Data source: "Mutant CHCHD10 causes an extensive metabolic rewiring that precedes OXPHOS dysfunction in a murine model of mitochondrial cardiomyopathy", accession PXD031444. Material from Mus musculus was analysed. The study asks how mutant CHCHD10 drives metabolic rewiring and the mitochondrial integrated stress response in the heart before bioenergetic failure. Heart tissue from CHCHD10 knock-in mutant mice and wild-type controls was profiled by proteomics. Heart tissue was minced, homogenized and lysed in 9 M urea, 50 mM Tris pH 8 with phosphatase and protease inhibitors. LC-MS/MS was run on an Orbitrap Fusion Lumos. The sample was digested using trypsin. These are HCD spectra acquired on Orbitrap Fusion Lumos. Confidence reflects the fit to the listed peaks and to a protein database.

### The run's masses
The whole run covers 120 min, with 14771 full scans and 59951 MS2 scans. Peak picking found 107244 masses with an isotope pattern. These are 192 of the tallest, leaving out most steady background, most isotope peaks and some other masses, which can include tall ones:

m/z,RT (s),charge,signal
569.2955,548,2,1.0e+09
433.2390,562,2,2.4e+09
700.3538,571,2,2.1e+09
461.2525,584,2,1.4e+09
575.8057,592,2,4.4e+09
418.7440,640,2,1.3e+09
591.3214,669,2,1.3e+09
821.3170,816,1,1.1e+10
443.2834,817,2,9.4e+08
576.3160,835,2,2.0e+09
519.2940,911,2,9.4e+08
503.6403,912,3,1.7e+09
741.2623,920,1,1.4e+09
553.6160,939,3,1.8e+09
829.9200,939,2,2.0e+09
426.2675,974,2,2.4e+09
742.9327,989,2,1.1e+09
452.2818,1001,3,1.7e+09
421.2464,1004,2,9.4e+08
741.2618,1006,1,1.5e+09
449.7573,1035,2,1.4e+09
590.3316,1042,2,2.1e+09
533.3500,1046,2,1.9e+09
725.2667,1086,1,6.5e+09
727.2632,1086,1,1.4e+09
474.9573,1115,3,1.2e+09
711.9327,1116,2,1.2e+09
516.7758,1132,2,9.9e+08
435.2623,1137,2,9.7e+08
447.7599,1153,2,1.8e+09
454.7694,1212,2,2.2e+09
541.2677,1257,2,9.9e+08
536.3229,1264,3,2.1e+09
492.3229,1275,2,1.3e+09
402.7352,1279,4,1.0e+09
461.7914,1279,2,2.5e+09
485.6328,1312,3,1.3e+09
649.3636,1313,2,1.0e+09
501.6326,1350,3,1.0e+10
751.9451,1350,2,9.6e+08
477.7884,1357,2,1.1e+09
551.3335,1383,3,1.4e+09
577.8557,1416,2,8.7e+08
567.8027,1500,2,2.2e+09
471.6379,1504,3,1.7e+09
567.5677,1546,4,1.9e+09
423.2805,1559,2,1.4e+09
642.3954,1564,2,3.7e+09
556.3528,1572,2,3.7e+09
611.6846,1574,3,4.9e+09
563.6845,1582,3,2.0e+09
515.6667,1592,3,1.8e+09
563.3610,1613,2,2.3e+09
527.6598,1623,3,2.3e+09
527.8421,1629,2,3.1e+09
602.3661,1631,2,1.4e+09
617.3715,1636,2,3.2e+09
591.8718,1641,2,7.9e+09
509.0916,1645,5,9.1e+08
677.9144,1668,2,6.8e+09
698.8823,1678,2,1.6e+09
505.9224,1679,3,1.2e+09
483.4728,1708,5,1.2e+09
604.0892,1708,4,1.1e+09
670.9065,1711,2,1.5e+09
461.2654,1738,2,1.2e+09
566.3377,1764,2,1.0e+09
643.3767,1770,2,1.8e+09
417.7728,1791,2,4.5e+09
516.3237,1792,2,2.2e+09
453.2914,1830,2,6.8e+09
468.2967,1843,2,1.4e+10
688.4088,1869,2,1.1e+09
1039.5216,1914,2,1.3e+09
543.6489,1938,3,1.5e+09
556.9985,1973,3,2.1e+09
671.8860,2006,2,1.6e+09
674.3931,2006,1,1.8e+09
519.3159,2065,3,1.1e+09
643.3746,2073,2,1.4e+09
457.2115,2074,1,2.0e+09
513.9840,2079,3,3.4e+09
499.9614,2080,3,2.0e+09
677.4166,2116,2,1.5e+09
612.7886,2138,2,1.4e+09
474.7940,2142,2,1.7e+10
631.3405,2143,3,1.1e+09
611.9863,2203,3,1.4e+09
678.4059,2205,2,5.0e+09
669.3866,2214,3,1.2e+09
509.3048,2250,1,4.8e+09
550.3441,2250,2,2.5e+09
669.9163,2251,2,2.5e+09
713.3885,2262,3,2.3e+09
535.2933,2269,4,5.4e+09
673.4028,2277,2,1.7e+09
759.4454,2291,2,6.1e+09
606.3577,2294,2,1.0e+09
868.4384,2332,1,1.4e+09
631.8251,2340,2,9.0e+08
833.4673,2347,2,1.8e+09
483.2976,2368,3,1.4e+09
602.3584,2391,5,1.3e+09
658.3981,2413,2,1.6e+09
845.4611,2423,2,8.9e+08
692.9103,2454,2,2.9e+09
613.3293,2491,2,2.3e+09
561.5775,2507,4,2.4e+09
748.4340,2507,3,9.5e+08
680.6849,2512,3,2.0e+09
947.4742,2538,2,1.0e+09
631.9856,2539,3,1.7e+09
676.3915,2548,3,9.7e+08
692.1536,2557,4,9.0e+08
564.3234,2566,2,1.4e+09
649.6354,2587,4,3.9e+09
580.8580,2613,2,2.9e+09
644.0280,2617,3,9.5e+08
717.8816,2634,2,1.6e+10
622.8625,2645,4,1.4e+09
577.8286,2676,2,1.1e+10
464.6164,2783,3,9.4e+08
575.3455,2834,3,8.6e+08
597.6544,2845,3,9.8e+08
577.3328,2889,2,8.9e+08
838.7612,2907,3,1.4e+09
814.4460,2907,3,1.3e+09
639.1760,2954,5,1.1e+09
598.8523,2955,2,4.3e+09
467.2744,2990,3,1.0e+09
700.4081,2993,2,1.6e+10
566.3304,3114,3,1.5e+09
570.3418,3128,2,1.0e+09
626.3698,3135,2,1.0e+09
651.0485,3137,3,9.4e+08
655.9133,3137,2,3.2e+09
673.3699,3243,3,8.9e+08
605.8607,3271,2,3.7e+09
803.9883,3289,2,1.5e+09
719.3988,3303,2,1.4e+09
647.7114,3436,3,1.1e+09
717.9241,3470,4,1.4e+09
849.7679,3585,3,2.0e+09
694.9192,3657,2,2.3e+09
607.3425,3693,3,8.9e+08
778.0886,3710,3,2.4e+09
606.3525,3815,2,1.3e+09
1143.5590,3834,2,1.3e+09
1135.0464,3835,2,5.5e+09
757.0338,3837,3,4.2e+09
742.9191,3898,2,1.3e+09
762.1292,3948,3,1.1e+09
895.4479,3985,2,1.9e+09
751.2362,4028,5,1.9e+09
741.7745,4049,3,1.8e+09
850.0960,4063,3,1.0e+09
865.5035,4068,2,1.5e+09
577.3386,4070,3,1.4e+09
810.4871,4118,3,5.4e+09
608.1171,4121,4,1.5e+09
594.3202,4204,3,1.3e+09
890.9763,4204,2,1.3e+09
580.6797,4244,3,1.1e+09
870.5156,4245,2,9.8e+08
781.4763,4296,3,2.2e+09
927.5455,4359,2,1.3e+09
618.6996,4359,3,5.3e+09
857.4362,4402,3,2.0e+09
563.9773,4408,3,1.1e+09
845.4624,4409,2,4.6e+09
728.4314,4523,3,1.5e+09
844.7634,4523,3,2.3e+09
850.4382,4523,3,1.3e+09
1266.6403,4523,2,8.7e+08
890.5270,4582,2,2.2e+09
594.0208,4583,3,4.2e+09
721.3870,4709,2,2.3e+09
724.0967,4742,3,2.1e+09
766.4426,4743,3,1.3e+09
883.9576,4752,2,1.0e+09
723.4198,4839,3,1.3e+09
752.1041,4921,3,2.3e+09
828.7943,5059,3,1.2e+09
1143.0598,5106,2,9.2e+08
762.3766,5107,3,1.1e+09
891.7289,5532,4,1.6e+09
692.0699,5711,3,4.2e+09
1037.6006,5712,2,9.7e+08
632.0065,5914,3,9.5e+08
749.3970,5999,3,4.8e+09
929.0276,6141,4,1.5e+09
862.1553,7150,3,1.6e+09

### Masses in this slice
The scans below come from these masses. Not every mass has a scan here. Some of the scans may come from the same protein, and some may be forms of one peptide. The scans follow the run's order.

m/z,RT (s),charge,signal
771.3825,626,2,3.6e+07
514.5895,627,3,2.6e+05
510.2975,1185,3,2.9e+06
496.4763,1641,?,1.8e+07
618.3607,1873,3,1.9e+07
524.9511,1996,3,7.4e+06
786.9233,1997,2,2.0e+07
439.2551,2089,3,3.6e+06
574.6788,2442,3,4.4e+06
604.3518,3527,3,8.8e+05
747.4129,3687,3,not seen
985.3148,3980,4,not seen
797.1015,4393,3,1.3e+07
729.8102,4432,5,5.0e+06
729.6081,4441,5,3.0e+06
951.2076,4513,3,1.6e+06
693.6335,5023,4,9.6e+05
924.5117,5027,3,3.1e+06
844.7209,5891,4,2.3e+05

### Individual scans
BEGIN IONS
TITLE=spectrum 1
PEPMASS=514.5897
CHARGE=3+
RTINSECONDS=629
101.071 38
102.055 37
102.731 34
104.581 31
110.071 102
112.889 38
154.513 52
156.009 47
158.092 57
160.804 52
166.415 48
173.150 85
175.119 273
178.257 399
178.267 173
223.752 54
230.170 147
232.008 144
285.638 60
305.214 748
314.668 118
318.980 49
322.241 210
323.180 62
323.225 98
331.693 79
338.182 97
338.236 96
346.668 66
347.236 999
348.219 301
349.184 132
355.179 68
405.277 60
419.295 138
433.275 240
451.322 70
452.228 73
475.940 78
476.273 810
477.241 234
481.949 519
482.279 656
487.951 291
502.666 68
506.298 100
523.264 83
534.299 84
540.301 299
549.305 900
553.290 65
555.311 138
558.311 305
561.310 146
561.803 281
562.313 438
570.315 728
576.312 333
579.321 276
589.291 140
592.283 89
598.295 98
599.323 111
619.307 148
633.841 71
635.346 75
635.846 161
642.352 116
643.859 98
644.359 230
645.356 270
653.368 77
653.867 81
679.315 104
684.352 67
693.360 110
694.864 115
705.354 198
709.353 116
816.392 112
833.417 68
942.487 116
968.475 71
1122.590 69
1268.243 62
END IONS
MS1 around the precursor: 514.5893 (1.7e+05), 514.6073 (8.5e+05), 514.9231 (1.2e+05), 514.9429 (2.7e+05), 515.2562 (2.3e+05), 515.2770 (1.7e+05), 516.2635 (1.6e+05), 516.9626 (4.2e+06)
Rank 1: [+304.2071]-QEM[+15.9949]QEVQSSR
Certainty: 0.90
From: Heterogeneous nuclear ribonucleoproteins A2/B1 (Hnrnpa2b1, O88569)
Peak annotations:
ion	m/z
imm. Q	101.071
imm. E	102.055
y1-NH3	158.092
y1	175.119
whole tag	305.214
y3	349.184
a1	405.277
b1	433.275
y4	477.241
b2	562.313
y5	576.312
b3-CH4SO	645.356
y6	705.354
b3	709.353
y7-NH3	816.392
y7	833.417

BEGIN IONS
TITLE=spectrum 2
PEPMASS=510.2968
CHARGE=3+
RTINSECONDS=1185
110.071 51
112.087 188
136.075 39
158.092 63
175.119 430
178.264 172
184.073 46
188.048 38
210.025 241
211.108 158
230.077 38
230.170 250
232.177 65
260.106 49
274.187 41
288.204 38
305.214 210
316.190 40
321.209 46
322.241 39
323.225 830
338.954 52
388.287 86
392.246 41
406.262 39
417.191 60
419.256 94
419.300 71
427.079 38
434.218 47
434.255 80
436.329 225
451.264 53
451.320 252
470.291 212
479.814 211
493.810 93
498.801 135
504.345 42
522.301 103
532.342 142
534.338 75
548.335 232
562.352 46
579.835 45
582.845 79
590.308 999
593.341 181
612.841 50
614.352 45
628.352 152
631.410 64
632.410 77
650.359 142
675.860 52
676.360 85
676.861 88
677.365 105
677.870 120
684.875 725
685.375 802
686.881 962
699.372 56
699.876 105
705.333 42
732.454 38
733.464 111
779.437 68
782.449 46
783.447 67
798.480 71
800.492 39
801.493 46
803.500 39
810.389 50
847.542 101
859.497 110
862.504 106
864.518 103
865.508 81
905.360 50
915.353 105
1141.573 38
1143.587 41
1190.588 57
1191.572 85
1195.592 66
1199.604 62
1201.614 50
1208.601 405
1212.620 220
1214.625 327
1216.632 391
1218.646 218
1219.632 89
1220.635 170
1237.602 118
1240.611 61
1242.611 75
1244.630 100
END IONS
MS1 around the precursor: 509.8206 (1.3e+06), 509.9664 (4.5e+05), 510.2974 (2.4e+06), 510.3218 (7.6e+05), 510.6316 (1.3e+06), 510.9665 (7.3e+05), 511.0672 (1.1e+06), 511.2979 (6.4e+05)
Rank 1: [+304.2071]-SK[+304.2071]DGVC[+57.0215]VR
Certainty: 0.99
From: Puromycin-sensitive aminopeptidase (Npepps, Q11011)
Peak annotations:
ion	m/z
imm. R-NH3	112.087
y1-NH3	158.092
y1	175.119
y2	274.187
whole tag	305.214
b1	392.246
y3-NH3	417.191
y3	434.218
b3²⁺	470.291
b4²⁺	498.801
b5²⁺	548.335
y5	590.308
b6²⁺	628.352
y6	705.333

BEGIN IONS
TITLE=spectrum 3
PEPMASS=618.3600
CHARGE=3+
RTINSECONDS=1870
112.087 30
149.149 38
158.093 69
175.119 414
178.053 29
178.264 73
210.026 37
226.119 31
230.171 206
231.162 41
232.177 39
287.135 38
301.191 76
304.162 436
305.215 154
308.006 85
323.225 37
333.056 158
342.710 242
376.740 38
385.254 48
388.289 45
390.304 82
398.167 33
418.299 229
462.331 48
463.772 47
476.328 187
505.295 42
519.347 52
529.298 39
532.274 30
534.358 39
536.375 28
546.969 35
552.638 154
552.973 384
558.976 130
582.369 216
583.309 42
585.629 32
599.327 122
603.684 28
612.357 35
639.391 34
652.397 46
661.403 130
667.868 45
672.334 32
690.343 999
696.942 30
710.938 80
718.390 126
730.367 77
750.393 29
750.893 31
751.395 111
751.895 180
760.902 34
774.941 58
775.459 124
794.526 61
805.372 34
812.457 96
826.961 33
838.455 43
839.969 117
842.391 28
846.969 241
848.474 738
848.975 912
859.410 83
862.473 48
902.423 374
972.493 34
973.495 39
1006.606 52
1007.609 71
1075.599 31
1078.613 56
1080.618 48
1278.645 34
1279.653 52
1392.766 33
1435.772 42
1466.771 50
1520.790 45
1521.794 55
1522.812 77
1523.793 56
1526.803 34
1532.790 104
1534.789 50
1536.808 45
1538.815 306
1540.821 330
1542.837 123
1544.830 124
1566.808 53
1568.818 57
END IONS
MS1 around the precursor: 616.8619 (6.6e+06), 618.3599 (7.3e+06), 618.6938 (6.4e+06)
Rank 1: [+304.2071]-ITK[+304.2071]PDGTVEER
Certainty: 0.99
From: HCLS1-associated protein X-1 (Hax1, O35387)
Peak annotations:
ion	m/z
imm. R-NH3	112.087
y1-NH3	158.093
y1	175.119
y2-NH3	287.135
y2	304.162
whole tag	305.215
a1	390.304
b1	418.299
b3²⁺	476.328
b2	519.347
y4	532.274
b5²⁺	582.369
precursor-H2O³⁺	612.357
b7-H2O²⁺	652.397
b7²⁺	661.403
y9²⁺	667.868
y6-H2O	672.334
y6	690.343
b8²⁺	710.938
y10²⁺	718.390
b9²⁺	775.459
y7	805.372
y8	902.423
y10	1435.772

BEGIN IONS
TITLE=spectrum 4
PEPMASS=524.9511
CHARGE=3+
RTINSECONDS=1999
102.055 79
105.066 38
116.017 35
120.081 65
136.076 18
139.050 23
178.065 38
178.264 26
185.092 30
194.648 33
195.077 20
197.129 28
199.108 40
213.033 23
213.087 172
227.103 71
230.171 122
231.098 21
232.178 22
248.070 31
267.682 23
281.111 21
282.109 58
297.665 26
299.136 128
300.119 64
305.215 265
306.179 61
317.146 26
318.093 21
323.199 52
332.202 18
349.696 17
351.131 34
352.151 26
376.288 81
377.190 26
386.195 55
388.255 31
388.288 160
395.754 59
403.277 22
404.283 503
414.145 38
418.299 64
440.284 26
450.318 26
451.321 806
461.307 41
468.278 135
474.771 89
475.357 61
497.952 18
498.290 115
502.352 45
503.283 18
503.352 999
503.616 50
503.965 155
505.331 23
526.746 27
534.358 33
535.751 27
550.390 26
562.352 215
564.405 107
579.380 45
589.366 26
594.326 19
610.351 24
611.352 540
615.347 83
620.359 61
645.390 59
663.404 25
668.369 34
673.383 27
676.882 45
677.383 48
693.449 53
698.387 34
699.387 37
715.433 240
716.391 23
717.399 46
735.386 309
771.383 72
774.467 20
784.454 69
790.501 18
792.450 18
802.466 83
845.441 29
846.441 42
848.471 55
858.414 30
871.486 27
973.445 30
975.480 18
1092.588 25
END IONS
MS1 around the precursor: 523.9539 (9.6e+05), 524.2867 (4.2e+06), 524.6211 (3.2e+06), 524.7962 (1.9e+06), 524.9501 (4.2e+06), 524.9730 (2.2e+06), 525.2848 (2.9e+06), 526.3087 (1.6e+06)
Rank 1: [+304.2071]-VVPDSC[+57.0215]C[+57.0215]K[+304.2071]
Certainty: 0.99
From: CD151 antigen (Cd151, O35566)
Peak annotations:
ion	m/z
internal PD-CO	185.092
internal VP	197.129
internal PD	213.087
internal SC[+57.0215]	248.070
internal PDS-H2O	282.109
y2-NH3²⁺	297.665
internal PDS	300.119
whole tag	305.215
y2²⁺	306.179
a1	376.288
y3²⁺	386.195
b1	404.283
y1	451.321
a2	475.357
b2	503.352
y6-H2O²⁺	526.746
y6²⁺	535.751
y2-NH3	594.326
y2	611.352
b4	715.433
y3	771.383
a5	774.467
b5-H2O	784.454
b5	802.466
y4	858.414
y5	973.445

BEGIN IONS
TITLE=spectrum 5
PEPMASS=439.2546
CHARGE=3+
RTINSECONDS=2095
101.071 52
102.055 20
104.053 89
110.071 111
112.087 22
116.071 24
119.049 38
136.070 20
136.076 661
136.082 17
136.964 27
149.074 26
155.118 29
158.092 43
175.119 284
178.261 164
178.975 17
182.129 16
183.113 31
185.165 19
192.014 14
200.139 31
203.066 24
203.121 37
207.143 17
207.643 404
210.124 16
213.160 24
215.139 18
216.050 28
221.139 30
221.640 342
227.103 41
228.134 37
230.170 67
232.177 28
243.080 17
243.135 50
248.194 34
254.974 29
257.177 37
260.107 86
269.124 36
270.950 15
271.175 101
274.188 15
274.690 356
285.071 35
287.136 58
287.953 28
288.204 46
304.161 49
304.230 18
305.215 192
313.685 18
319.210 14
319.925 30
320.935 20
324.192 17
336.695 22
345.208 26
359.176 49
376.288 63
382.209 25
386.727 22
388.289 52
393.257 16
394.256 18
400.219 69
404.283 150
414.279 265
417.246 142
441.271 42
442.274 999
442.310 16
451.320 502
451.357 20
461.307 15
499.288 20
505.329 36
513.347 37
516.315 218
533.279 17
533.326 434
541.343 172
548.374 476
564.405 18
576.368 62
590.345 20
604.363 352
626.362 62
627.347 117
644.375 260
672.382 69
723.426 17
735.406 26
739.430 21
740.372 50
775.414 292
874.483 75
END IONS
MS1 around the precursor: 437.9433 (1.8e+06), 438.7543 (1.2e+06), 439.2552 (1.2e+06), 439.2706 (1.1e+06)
Rank 1: [+304.2071]-HVMQVLER
Certainty: 0.99
From: Required for meiotic nuclear division protein 1 homolog (Rmnd1, Q8CI78)
Peak annotations:
ion	m/z
imm. Q	101.071
imm. E	102.055
imm. M	104.053
imm. H	110.071
imm. R-NH3	112.087
y1-NH3	158.092
y1	175.119
internal VL-CO	185.165
internal QV-CO	200.139
internal VL	213.160
internal LE-CO	215.139
b1²⁺	221.640
internal QV	228.134
internal LE	243.135
internal MQ	260.107
b2²⁺	271.175
y2-NH3	287.136
y2	304.161
whole tag	305.215
y5-H2O²⁺	313.685
b3²⁺	336.695
internal VMQ	359.176
y3-NH3	400.219
a1	414.279
y3	417.246
b1	442.274
y4-NH3	499.288
a2	513.347
y4	516.315
b2	541.343
y5-H2O	626.362
y5-NH3	627.347
y5	644.375
b3	672.382
y6	775.414
y7	874.483

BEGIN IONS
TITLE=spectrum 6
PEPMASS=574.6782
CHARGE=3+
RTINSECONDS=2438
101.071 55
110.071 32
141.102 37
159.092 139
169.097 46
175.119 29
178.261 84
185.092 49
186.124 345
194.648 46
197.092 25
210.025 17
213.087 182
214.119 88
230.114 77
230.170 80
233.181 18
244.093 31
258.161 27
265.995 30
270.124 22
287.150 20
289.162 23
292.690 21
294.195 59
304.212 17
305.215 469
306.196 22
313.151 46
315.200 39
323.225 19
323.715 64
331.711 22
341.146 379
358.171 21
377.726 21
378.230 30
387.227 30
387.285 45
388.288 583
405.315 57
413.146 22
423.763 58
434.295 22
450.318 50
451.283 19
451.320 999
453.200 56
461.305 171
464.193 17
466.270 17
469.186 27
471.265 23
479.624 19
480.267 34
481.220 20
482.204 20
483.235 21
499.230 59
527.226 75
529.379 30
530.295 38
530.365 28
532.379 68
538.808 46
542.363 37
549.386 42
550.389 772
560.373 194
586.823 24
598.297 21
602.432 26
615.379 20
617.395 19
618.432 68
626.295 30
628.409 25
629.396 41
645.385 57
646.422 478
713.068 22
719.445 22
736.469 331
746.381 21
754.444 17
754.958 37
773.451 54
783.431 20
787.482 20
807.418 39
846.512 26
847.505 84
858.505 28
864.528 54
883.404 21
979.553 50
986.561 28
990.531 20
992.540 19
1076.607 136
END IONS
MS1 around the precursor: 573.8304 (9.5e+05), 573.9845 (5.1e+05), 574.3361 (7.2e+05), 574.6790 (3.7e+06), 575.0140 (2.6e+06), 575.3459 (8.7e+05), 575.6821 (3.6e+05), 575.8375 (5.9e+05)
Rank 1: NVK[+304.2071]PDQWVK[+304.2071]
Certainty: 0.99
From: Puromycin-sensitive aminopeptidase (Npepps, Q11011)
Peak annotations:
ion	m/z
imm. Q	101.071
imm. W	159.092
internal PD-CO	185.092
a2	186.124
b2-NH3	197.092
internal PD	213.087
b2	214.119
internal DQ	244.093
whole tag	305.215
b3-NH3²⁺	315.200
b3²⁺	323.715
internal PDQ	341.146
y1-NH3	434.295
y1	451.320
internal PDQW	527.226
y6-NH3²⁺	530.295
internal K[+304.2071]P	530.365
y2-H2O	532.379
y6²⁺	538.808
y2	550.389
b7²⁺	586.823
a3	618.432
internal PDQWV	626.295
b3-H2O	628.409
b3-NH3	629.396
internal K[+304.2071]PD	645.385
b3	646.422
y3-NH3	719.445
y3	736.469
y7²⁺	754.958
internal K[+304.2071]PDQ	773.451
y4-H2O	846.512
y4-NH3	847.505
b5	858.505
y4	864.528
y5	979.553
b6	986.561
y6	1076.607

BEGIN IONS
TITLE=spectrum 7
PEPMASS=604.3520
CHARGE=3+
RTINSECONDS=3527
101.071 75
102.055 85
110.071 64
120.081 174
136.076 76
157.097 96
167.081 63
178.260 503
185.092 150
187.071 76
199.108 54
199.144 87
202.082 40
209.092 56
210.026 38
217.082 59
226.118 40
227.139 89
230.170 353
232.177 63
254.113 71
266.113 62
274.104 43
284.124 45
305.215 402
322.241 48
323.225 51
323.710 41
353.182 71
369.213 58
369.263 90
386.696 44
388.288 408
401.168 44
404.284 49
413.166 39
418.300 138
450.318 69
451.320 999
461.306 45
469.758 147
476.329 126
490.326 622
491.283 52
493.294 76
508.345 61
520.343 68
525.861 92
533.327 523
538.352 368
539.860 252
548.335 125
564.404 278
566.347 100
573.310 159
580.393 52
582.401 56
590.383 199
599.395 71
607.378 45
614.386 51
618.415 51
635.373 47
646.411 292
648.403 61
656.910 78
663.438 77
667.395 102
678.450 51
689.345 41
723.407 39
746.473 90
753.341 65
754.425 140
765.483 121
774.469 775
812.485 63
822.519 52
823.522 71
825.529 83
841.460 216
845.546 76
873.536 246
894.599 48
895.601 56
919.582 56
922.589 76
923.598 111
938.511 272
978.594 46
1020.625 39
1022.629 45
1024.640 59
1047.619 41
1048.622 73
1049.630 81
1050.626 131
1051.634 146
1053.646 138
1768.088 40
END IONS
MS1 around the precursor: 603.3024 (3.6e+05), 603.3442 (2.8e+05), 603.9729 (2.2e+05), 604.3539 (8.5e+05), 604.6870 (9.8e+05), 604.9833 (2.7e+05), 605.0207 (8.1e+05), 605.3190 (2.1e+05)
Rank 1: [+304.2071]-IDLQVPSSESK[+304.2071]
Certainty: 0.99
From: RNA polymerase-associated protein RTF1 homolog (Rtf1, A2AQ19)
Peak annotations:
ion	m/z
imm. Q	101.071
imm. E	102.055
whole tag	305.215
internal PSSE	401.168
b1	418.300
y1	451.320
y6²⁺	469.758
y2-H2O	520.343
b2	533.327
y2	538.352
a3	618.415
b3	646.411
y3	667.395
a4	746.473
y4	754.425
b4	774.469
y5	841.460
a5	845.546
b5	873.536
y6	938.511

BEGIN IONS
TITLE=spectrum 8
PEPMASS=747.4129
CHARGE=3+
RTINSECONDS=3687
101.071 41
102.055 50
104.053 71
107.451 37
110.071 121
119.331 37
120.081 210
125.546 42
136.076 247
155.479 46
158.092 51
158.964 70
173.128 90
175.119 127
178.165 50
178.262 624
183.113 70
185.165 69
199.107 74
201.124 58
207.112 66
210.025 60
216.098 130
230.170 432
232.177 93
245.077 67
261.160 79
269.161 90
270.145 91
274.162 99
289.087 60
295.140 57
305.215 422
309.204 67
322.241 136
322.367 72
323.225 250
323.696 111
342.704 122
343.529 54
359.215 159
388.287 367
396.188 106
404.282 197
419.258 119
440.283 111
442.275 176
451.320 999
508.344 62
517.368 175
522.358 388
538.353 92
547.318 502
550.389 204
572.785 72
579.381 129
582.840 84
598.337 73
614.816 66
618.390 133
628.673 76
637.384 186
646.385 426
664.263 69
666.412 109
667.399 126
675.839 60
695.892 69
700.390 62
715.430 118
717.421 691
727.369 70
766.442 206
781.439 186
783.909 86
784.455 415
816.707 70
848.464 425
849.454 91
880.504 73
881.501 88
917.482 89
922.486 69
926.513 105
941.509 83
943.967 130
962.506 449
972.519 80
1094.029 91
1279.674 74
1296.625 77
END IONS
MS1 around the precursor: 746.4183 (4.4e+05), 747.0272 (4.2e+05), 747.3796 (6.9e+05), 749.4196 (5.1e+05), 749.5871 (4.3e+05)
Rank 1: [+304.2071]-NQVAADNAISPAAEPRRR
Certainty: 0.70
Could also be: anything else 0.30
From: Suppressor of cytokine signaling 1 (Socs1, O35716), if the peptide is right
Peak annotations:
ion	m/z
imm. Q	101.071
imm. E	102.055
y1-NH3	158.092
y1	175.119
whole tag	305.215
b1	419.258
b2	547.318
a3	618.390
b3	646.385
b4-NH3	700.390
b4	717.421
y6-H2O	766.442
y6	784.455

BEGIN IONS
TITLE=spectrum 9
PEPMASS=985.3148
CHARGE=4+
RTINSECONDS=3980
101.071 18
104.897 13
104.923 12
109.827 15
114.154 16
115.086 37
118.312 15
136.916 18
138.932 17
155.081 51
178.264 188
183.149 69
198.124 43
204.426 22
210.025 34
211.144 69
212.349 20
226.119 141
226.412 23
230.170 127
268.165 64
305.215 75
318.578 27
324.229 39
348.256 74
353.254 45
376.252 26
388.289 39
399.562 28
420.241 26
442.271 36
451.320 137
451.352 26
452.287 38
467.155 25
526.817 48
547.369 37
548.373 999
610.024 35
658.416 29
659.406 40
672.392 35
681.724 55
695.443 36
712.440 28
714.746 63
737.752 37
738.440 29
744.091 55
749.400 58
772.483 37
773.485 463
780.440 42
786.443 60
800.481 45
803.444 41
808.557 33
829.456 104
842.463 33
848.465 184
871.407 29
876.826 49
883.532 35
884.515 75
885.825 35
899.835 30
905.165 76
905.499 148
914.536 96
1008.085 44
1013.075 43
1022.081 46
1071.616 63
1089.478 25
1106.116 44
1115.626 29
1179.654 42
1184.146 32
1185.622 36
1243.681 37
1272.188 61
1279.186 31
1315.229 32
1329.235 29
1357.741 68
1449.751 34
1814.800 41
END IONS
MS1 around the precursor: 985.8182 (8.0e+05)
Rank 1: [+304.2071]-AK[+304.2071]EDK[+304.2071]DLDSQVSQEGLGPLLQPQPK[+304.2071] selected as M+1
Certainty: 0.50
Could also be: [+304.2071]-AK[+304.2071]EDK[+304.2071]DLDSQVSQ[+0.9840]EGLGPLLQPQPK[+304.2071] 0.30; anything else 0.20
From: HCLS1-associated protein X-1 (Hax1, O35387), if the peptide is right
Peak annotations (top candidate):
ion	m/z
imm. Q	101.071
internal GP	155.081
internal PL-CO	183.149
internal QP-CO	198.124
internal PL	211.144
internal QP	226.119
internal LGP	268.165
whole tag	305.215
internal PLL	324.229
a1	348.256
b1	376.252
y1	451.320
internal PLLQ	452.287
b4²⁺	526.817
y2	548.373
b8³⁺	610.024
y3-H2O	658.416
y3-NH3	659.406
b10³⁺	681.724
b11³⁺	714.746
y4	773.485
b13³⁺	786.443
b6²⁺	800.481
b2	808.557
b14³⁺	829.456
b15³⁺	848.465
y5-NH3	884.515
b17³⁺	905.165
b17³⁺ iso1	905.499
b8²⁺	914.536
b10-H2O²⁺	1013.075
b10²⁺	1022.081
b11²⁺	1071.616
b12-H2O²⁺	1106.116
b14²⁺	1243.681
b15²⁺	1272.188

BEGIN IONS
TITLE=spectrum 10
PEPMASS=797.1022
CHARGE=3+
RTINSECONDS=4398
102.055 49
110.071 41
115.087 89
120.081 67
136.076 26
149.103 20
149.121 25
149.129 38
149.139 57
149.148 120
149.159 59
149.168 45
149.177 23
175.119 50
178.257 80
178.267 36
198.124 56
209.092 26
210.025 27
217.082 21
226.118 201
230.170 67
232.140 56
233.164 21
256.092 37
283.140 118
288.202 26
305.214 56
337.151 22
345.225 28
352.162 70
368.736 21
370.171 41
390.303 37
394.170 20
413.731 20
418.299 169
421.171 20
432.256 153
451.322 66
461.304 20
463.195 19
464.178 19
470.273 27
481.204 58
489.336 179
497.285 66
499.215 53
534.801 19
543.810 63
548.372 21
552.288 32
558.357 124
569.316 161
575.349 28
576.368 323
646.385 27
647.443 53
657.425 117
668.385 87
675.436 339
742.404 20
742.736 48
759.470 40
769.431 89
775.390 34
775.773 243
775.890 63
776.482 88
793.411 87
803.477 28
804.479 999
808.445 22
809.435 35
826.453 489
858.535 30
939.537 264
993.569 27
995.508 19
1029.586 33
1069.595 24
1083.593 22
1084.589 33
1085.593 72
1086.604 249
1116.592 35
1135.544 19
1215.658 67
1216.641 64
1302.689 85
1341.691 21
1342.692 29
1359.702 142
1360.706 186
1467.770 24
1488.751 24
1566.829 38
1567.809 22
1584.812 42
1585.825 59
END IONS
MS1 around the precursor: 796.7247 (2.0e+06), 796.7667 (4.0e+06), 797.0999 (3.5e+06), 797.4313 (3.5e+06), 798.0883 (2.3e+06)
Rank 1: [+304.2071]-LASVEPQGSEFLGTVHSLGR selected as M+1
Certainty: 0.90
From: Basal cell adhesion molecule (Bcam, Q9R069)
Peak annotations:
ion	m/z
imm. E	102.055
imm. H	110.071
imm. F	120.081
y1	175.119
internal PQ-CO	198.124
internal SE	217.082
internal PQ	226.118
y2	232.140
internal PQG	283.140
whole tag	305.214
y3	345.225
internal PQGS	370.171
a1	390.303
y8²⁺	413.731
b1	418.299
internal GSEF	421.171
y4	432.256
y9²⁺	470.273
b2	489.336
internal PQGSE	499.215
y10-H2O²⁺	534.801
y10²⁺	543.810
a3	548.372
y5-NH3	552.288
b3-H2O	558.357
y5	569.316
b3	576.368
a4	647.443
b4-H2O	657.425
y6	668.385
b4	675.436
y7	769.431
a5	776.482
b5	804.479
y8-H2O	808.445
y8-NH3	809.435
y8	826.453
y9	939.537
b7	1029.586
b8	1086.604
y11	1215.658
b10	1302.689
y13-H2O	1341.691
y13-H2O iso1	1342.692
y13	1359.702
y13 iso1	1360.706
y15	1584.812
y15 iso1	1585.825

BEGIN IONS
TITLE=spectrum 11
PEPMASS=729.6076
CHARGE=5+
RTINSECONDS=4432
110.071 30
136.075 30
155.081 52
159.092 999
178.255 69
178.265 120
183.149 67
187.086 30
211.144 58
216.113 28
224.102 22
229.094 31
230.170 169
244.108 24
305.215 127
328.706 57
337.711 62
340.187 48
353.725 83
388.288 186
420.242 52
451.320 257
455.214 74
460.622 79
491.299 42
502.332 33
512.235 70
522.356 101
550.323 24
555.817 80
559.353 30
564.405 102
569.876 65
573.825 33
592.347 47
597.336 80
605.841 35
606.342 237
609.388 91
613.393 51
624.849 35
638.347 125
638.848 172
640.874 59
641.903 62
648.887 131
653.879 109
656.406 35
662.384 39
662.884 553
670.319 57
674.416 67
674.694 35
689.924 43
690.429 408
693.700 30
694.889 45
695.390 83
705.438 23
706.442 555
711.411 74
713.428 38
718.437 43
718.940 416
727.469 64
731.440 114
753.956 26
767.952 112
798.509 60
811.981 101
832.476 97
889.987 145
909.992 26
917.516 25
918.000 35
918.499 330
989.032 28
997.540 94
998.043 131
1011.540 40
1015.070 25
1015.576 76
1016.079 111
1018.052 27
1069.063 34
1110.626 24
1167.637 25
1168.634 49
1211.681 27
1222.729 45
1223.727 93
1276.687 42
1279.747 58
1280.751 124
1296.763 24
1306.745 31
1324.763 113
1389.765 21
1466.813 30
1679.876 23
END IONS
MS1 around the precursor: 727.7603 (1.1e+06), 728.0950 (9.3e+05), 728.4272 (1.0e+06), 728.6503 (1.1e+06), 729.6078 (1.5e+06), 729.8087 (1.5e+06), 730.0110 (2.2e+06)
Rank 1: [+304.2071]-DK[+304.2071]EETLPLEDGWWGPGSK[+304.2071]PSAK[+304.2071]
Certainty: 0.99
From: Epoxide hydrolase 1 (Ephx1, Q9D379)
Peak annotations:
ion	m/z
internal GP	155.081
imm. W	159.092
internal LP-CO	183.149
internal LP	211.144
internal GW-CO	216.113
internal GW	244.108
whole tag	305.215
internal PLE	340.187
y4²⁺	353.725
b1	420.242
y1	451.320
internal PLED	455.214
y8³⁺	460.622
b3²⁺	491.299
internal PLEDG	512.235
y2	522.356
b4²⁺	555.817
y5²⁺	569.876
b5-H2O²⁺	597.336
b5²⁺	606.342
y3	609.388
y6²⁺	613.393
y7²⁺	641.903
b6-H2O²⁺	653.879
b6²⁺	662.884
internal PGSK[+304.2071]	674.416
y8²⁺	690.429
y4	706.442
b7²⁺	711.411
y9²⁺	718.940
b8²⁺	767.952
y10²⁺	811.981
b9²⁺	832.476
b10²⁺	889.987
b11-NH3²⁺	909.992
b11²⁺	918.499
b12²⁺	1011.540
b4	1110.626
b5	1211.681
a6	1296.763
b6-H2O	1306.745
b6	1324.763

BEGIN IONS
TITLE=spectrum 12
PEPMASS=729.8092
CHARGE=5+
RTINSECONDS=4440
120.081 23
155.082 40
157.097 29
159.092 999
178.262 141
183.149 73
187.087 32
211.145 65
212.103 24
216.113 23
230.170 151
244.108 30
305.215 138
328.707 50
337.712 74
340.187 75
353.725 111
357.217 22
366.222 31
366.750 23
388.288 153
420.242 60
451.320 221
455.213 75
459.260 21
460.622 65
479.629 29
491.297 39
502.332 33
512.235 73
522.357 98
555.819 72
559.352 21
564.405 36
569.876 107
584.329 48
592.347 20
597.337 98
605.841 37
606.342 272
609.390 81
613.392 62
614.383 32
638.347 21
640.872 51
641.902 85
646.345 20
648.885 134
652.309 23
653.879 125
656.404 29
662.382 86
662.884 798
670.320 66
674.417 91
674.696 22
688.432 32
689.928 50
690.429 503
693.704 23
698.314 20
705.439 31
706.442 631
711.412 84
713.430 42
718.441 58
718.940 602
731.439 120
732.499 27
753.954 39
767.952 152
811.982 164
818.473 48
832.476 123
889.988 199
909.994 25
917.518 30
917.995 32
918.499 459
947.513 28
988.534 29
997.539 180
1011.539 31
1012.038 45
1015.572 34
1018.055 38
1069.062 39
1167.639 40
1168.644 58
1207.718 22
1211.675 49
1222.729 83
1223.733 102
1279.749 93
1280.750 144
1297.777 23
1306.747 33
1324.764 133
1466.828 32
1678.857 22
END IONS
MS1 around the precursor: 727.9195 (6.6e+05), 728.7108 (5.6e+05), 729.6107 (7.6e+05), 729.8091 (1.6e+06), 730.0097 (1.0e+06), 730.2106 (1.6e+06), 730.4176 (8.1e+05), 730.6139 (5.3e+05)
Rank 1: [+304.2071]-DK[+304.2071]EETLPLEDGWWGPGSK[+304.2071]PSAK[+304.2071] selected as M+1
Certainty: 0.99
From: Epoxide hydrolase 1 (Ephx1, Q9D379)
Peak annotations:
ion	m/z
internal GP	155.082
imm. W	159.092
internal LP-CO	183.149
internal LP	211.145
internal GPG	212.103
internal GW-CO	216.113
internal GW	244.108
whole tag	305.215
internal PLE	340.187
y4²⁺	353.725
b1	420.242
y1	451.320
internal PLED	455.213
y8³⁺	460.622
y9³⁺	479.629
b3²⁺	491.297
internal PLEDG	512.235
y2	522.357
b4²⁺	555.819
y5²⁺	569.876
b5-H2O²⁺	597.337
b5²⁺	606.342
y3	609.390
y6²⁺	613.392
y7²⁺	641.902
b6-H2O²⁺	653.879
b6²⁺	662.884
internal PGSK[+304.2071]	674.417
y4-H2O	688.432
y8²⁺	690.429
internal PLEDGW	698.314
y4	706.442
b7²⁺	711.412
y9²⁺	718.940
b8²⁺	767.952
y10²⁺	811.982
b9²⁺	832.476
b10²⁺	889.988
b11²⁺	918.499
b12²⁺	1011.539
b12²⁺ iso1	1012.038
b5	1211.675
b6-H2O	1306.747
b6	1324.764

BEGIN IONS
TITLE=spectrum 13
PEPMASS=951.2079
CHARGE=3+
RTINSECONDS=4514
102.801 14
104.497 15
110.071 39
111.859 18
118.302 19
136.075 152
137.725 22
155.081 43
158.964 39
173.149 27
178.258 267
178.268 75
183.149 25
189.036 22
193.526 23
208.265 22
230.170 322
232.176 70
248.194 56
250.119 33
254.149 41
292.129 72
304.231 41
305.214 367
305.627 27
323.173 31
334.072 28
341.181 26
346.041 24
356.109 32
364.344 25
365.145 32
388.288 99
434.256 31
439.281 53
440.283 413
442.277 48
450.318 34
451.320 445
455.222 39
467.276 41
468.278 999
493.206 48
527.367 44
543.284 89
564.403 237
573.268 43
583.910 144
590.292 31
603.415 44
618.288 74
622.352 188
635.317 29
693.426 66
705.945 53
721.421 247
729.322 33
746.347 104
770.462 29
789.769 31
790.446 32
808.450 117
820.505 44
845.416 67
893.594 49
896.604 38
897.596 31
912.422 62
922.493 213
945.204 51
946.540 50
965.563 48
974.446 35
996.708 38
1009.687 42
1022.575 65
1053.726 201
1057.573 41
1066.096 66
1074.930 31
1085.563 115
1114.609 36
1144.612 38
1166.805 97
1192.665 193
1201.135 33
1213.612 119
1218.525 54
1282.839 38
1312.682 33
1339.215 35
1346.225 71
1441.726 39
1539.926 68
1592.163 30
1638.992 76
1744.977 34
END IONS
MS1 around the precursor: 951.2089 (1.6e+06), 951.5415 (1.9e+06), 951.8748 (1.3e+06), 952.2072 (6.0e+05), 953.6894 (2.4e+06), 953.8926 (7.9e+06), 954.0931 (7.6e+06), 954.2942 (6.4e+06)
Rank 1: [+304.2071]-YPGVSNYQVEEDIGK[+304.2071]LK[+304.2071]
Certainty: 0.99
From: NEDD8-activating enzyme E1 regulatory subunit (Nae1, Q8VBW6)
Peak annotations:
ion	m/z
imm. Y	136.075
internal PG	155.081
internal PGV	254.149
internal YQ	292.129
whole tag	305.214
internal PGVS	341.181
internal SNY	365.145
a1	440.283
y1	451.320
internal PGVSN	455.222
b1	468.278
internal SNYQ	493.206
y4²⁺	527.367
y2	564.403
y5²⁺	583.910
internal IGK[+304.2071]	603.415
internal PGVSNY	618.288
b3	622.352
a4	693.426
y7²⁺	705.945
b4	721.421
y8²⁺	770.462
b5-H2O	790.446
b5	808.450
b6	922.493
precursor-H2O³⁺	945.204
y11²⁺	965.563
y3	996.708
y12²⁺	1022.575
y4	1053.726
y13-NH3²⁺	1057.573
y13²⁺	1066.096
b7	1085.563
b15²⁺	1144.612
y5	1166.805
y16²⁺	1192.665
b16²⁺	1201.135
b8	1213.612
b9	1312.682
b10	1441.726
y8	1539.926
y9	1638.992

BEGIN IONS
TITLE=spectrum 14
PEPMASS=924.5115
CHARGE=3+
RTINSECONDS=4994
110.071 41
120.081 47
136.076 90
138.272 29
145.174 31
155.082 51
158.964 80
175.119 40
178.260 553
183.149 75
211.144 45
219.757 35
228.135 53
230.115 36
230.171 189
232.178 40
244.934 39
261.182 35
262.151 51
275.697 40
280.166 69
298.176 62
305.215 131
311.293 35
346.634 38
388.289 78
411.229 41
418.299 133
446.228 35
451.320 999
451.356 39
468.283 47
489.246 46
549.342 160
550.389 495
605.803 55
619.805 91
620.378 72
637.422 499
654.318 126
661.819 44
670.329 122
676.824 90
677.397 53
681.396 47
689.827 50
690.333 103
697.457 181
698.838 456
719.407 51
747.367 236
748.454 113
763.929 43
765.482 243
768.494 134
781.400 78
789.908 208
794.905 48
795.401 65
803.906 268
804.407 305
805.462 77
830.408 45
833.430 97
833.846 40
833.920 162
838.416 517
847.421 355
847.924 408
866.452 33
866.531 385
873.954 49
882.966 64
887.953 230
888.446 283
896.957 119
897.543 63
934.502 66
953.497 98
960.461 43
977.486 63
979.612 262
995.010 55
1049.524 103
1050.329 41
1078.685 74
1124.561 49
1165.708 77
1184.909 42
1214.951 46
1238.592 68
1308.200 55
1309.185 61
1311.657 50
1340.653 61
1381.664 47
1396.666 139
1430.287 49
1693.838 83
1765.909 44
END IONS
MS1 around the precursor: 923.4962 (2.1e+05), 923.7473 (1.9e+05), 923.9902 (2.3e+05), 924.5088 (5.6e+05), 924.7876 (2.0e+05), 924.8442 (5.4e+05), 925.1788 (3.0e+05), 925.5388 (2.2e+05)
Rank 1: [+304.2071]-REEEEFNTGPLSVLTQSVK[+304.2071]
Certainty: 0.99
From: Small nuclear ribonucleoprotein Sm D2 (Snrpd2, P62317)
Peak annotations:
ion	m/z
imm. F	120.081
internal GP	155.082
internal PL-CO	183.149
internal PL	211.144
internal TQ	230.115
y2²⁺	275.697
internal PLS-H2O	280.166
internal PLS	298.176
whole tag	305.215
y1	451.320
b5²⁺	489.246
y2	550.389
b7²⁺	619.805
y3	637.422
b8-NH3²⁺	661.819
b8²⁺	670.329
b9-H2O²⁺	689.827
b9-NH3²⁺	690.333
b9²⁺	698.838
b3	719.407
b10²⁺	747.367
y4-NH3	748.454
y4	765.482
b11-H2O²⁺	794.905
b11-NH3²⁺	795.401
b11²⁺	803.906
b11²⁺ iso1	804.407
b12-H2O²⁺	838.416
b12²⁺	847.421
b12²⁺ iso1	847.924
y5	866.531
b13-H2O²⁺	887.953
b13-NH3²⁺	888.446
b13²⁺	896.957
b14²⁺	953.497
b5-NH3	960.461
b5	977.486
y6	979.612
b15-H2O²⁺	995.010
y7	1078.685
b6	1124.561
y8	1165.708
b7	1238.592
b9	1396.666
b12	1693.838

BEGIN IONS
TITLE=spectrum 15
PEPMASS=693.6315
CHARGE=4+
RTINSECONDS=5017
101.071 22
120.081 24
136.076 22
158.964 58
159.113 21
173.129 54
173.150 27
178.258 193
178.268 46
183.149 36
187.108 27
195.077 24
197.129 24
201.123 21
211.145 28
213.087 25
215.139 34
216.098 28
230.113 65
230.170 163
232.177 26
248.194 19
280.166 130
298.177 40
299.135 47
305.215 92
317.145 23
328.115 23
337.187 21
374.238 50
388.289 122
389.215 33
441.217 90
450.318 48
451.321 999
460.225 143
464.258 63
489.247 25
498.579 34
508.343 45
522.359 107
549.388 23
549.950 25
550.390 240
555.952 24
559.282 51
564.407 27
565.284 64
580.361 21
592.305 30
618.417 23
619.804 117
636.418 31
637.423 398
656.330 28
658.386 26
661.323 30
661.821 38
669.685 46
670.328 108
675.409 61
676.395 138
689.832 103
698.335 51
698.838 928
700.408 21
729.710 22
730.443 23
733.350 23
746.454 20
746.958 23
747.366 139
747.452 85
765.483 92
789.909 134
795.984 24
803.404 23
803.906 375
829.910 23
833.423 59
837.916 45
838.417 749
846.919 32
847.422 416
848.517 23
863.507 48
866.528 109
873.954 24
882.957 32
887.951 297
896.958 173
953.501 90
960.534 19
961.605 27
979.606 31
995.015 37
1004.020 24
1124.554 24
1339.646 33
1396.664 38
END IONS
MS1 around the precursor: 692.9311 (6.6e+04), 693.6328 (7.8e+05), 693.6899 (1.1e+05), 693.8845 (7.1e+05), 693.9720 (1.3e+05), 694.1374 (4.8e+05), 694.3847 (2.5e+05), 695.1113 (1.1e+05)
The same neutral mass as scan 14, in a different charge state and at about the same time. Shared peaks include that scan's b13²⁺, b14²⁺, y1, y2, y3, y4, y5 and y6.
Rank 1: [+304.2071]-REEEEFNTGPLSVLTQSVK[+304.2071]
Certainty: 0.99
From: Small nuclear ribonucleoprotein Sm D2 (Snrpd2, P62317)
Peak annotations:
ion	m/z
imm. Q	101.071
imm. F	120.081
internal SV-CO	159.113
internal LS-CO	173.129
internal PL-CO	183.149
internal SV	187.108
internal LT-H2O	197.129
internal LS	201.123
internal PL	211.145
internal LT	215.139
internal NT	216.098
internal TQ	230.113
internal PLS-H2O	280.166
internal PLS	298.177
internal TQS-H2O	299.135
whole tag	305.215
internal TQS	317.145
y4-H2O²⁺	374.238
y1	451.321
b5²⁺	489.247
y2	550.390
b7²⁺	619.804
y3	637.423
b8-H2O²⁺	661.323
b8-NH3²⁺	661.821
b8²⁺	670.328
b9-H2O²⁺	689.832
b9²⁺	698.838
b10²⁺	747.366
y4	765.483
b11²⁺	803.906
b12-H2O²⁺	838.417
b12²⁺	847.422
y5-H2O	848.517
y5	866.528
b13-H2O²⁺	887.951
b13²⁺	896.958
b14²⁺	953.501
y6-H2O	961.605
y6	979.606
b15-H2O²⁺	995.015
b15²⁺	1004.020
b6	1124.554
b8	1339.646
b9	1396.664

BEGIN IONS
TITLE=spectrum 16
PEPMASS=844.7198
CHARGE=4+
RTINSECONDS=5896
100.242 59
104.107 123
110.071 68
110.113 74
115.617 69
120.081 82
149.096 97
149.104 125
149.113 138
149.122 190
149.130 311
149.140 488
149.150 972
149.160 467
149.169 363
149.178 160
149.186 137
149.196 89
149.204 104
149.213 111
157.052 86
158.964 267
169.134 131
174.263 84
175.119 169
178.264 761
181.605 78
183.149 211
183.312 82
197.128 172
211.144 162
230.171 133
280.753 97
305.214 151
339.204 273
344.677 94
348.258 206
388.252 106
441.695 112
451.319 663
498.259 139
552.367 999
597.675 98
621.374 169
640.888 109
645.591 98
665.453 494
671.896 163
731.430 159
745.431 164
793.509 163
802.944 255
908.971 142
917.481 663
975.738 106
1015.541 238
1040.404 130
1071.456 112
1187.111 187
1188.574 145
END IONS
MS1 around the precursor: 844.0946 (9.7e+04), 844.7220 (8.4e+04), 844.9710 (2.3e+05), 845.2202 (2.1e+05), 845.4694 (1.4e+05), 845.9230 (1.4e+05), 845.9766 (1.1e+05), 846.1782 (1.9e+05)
Rank 1: [+304.2071]-LFDK[+304.2071]ETFDNDPVLDDPLQITK[+304.2071]
Certainty: 0.99
From: TBC1 domain family member 8B (Tbc1d8b, A3KGB4)
Peak annotations:
ion	m/z
imm. F	120.081
whole tag	305.214
internal PLQ	339.204
y4-H2O²⁺	388.252
y1	451.319
y2	552.367
b5²⁺	621.374
y3	665.453
b6²⁺	671.896
b7²⁺	745.431
y4	793.509
b8²⁺	802.944
b10-NH3²⁺	908.971
b10²⁺	917.481
b12²⁺	1015.541
b15²⁺	1187.111

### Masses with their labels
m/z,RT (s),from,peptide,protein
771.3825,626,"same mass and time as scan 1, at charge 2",[+304.2071]-QEM[+15.9949]QEVQSSR,Hnrnpa2b1
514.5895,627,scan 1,[+304.2071]-QEM[+15.9949]QEVQSSR,Hnrnpa2b1
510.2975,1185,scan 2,[+304.2071]-SK[+304.2071]DGVC[+57.0215]VR,Npepps
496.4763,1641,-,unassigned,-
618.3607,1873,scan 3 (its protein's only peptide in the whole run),[+304.2071]-ITK[+304.2071]PDGTVEER,Hax1 (rests on one peptide)
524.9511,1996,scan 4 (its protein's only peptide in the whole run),[+304.2071]-VVPDSC[+57.0215]C[+57.0215]K[+304.2071],Cd151 (rests on one peptide)
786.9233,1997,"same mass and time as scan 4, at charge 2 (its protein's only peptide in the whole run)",[+304.2071]-VVPDSC[+57.0215]C[+57.0215]K[+304.2071],Cd151 (rests on one peptide)
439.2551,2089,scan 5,[+304.2071]-HVMQVLER,Rmnd1
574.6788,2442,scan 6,NVK[+304.2071]PDQWVK[+304.2071],Npepps
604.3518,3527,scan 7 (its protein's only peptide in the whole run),[+304.2071]-IDLQVPSSESK[+304.2071],Rtf1 (rests on one peptide)
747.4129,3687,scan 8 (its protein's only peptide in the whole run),[+304.2071]-NQVAADNAISPAAEPRRR (uncertain),"Socs1, if the peptide is right (rests on one peptide)"
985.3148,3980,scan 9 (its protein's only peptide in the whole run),[+304.2071]-AK[+304.2071]EDK[+304.2071]DLDSQVSQEGLGPLLQPQPK[+304.2071] selected as M+1 (only a guess),"Hax1, if the peptide is right (rests on one peptide)"
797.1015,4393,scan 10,[+304.2071]-LASVEPQGSEFLGTVHSLGR selected as M+1,Bcam
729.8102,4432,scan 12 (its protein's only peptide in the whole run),[+304.2071]-DK[+304.2071]EETLPLEDGWWGPGSK[+304.2071]PSAK[+304.2071] selected as M+1,Ephx1 (rests on one peptide)
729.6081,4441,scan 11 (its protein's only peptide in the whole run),[+304.2071]-DK[+304.2071]EETLPLEDGWWGPGSK[+304.2071]PSAK[+304.2071],Ephx1 (rests on one peptide)
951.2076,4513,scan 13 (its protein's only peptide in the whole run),[+304.2071]-YPGVSNYQVEEDIGK[+304.2071]LK[+304.2071],Nae1 (rests on one peptide)
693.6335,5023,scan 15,[+304.2071]-REEEEFNTGPLSVLTQSVK[+304.2071],Snrpd2
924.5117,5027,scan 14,[+304.2071]-REEEEFNTGPLSVLTQSVK[+304.2071],Snrpd2
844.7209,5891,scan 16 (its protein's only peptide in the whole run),[+304.2071]-LFDK[+304.2071]ETFDNDPVLDDPLQITK[+304.2071],Tbc1d8b (rests on one peptide)

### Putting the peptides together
- Scans 2 and 6: 2 peptides of Puromycin-sensitive aminopeptidase (Npepps, Q11011). These scans cover residues 261-268 and 573-581 of its 920 residues.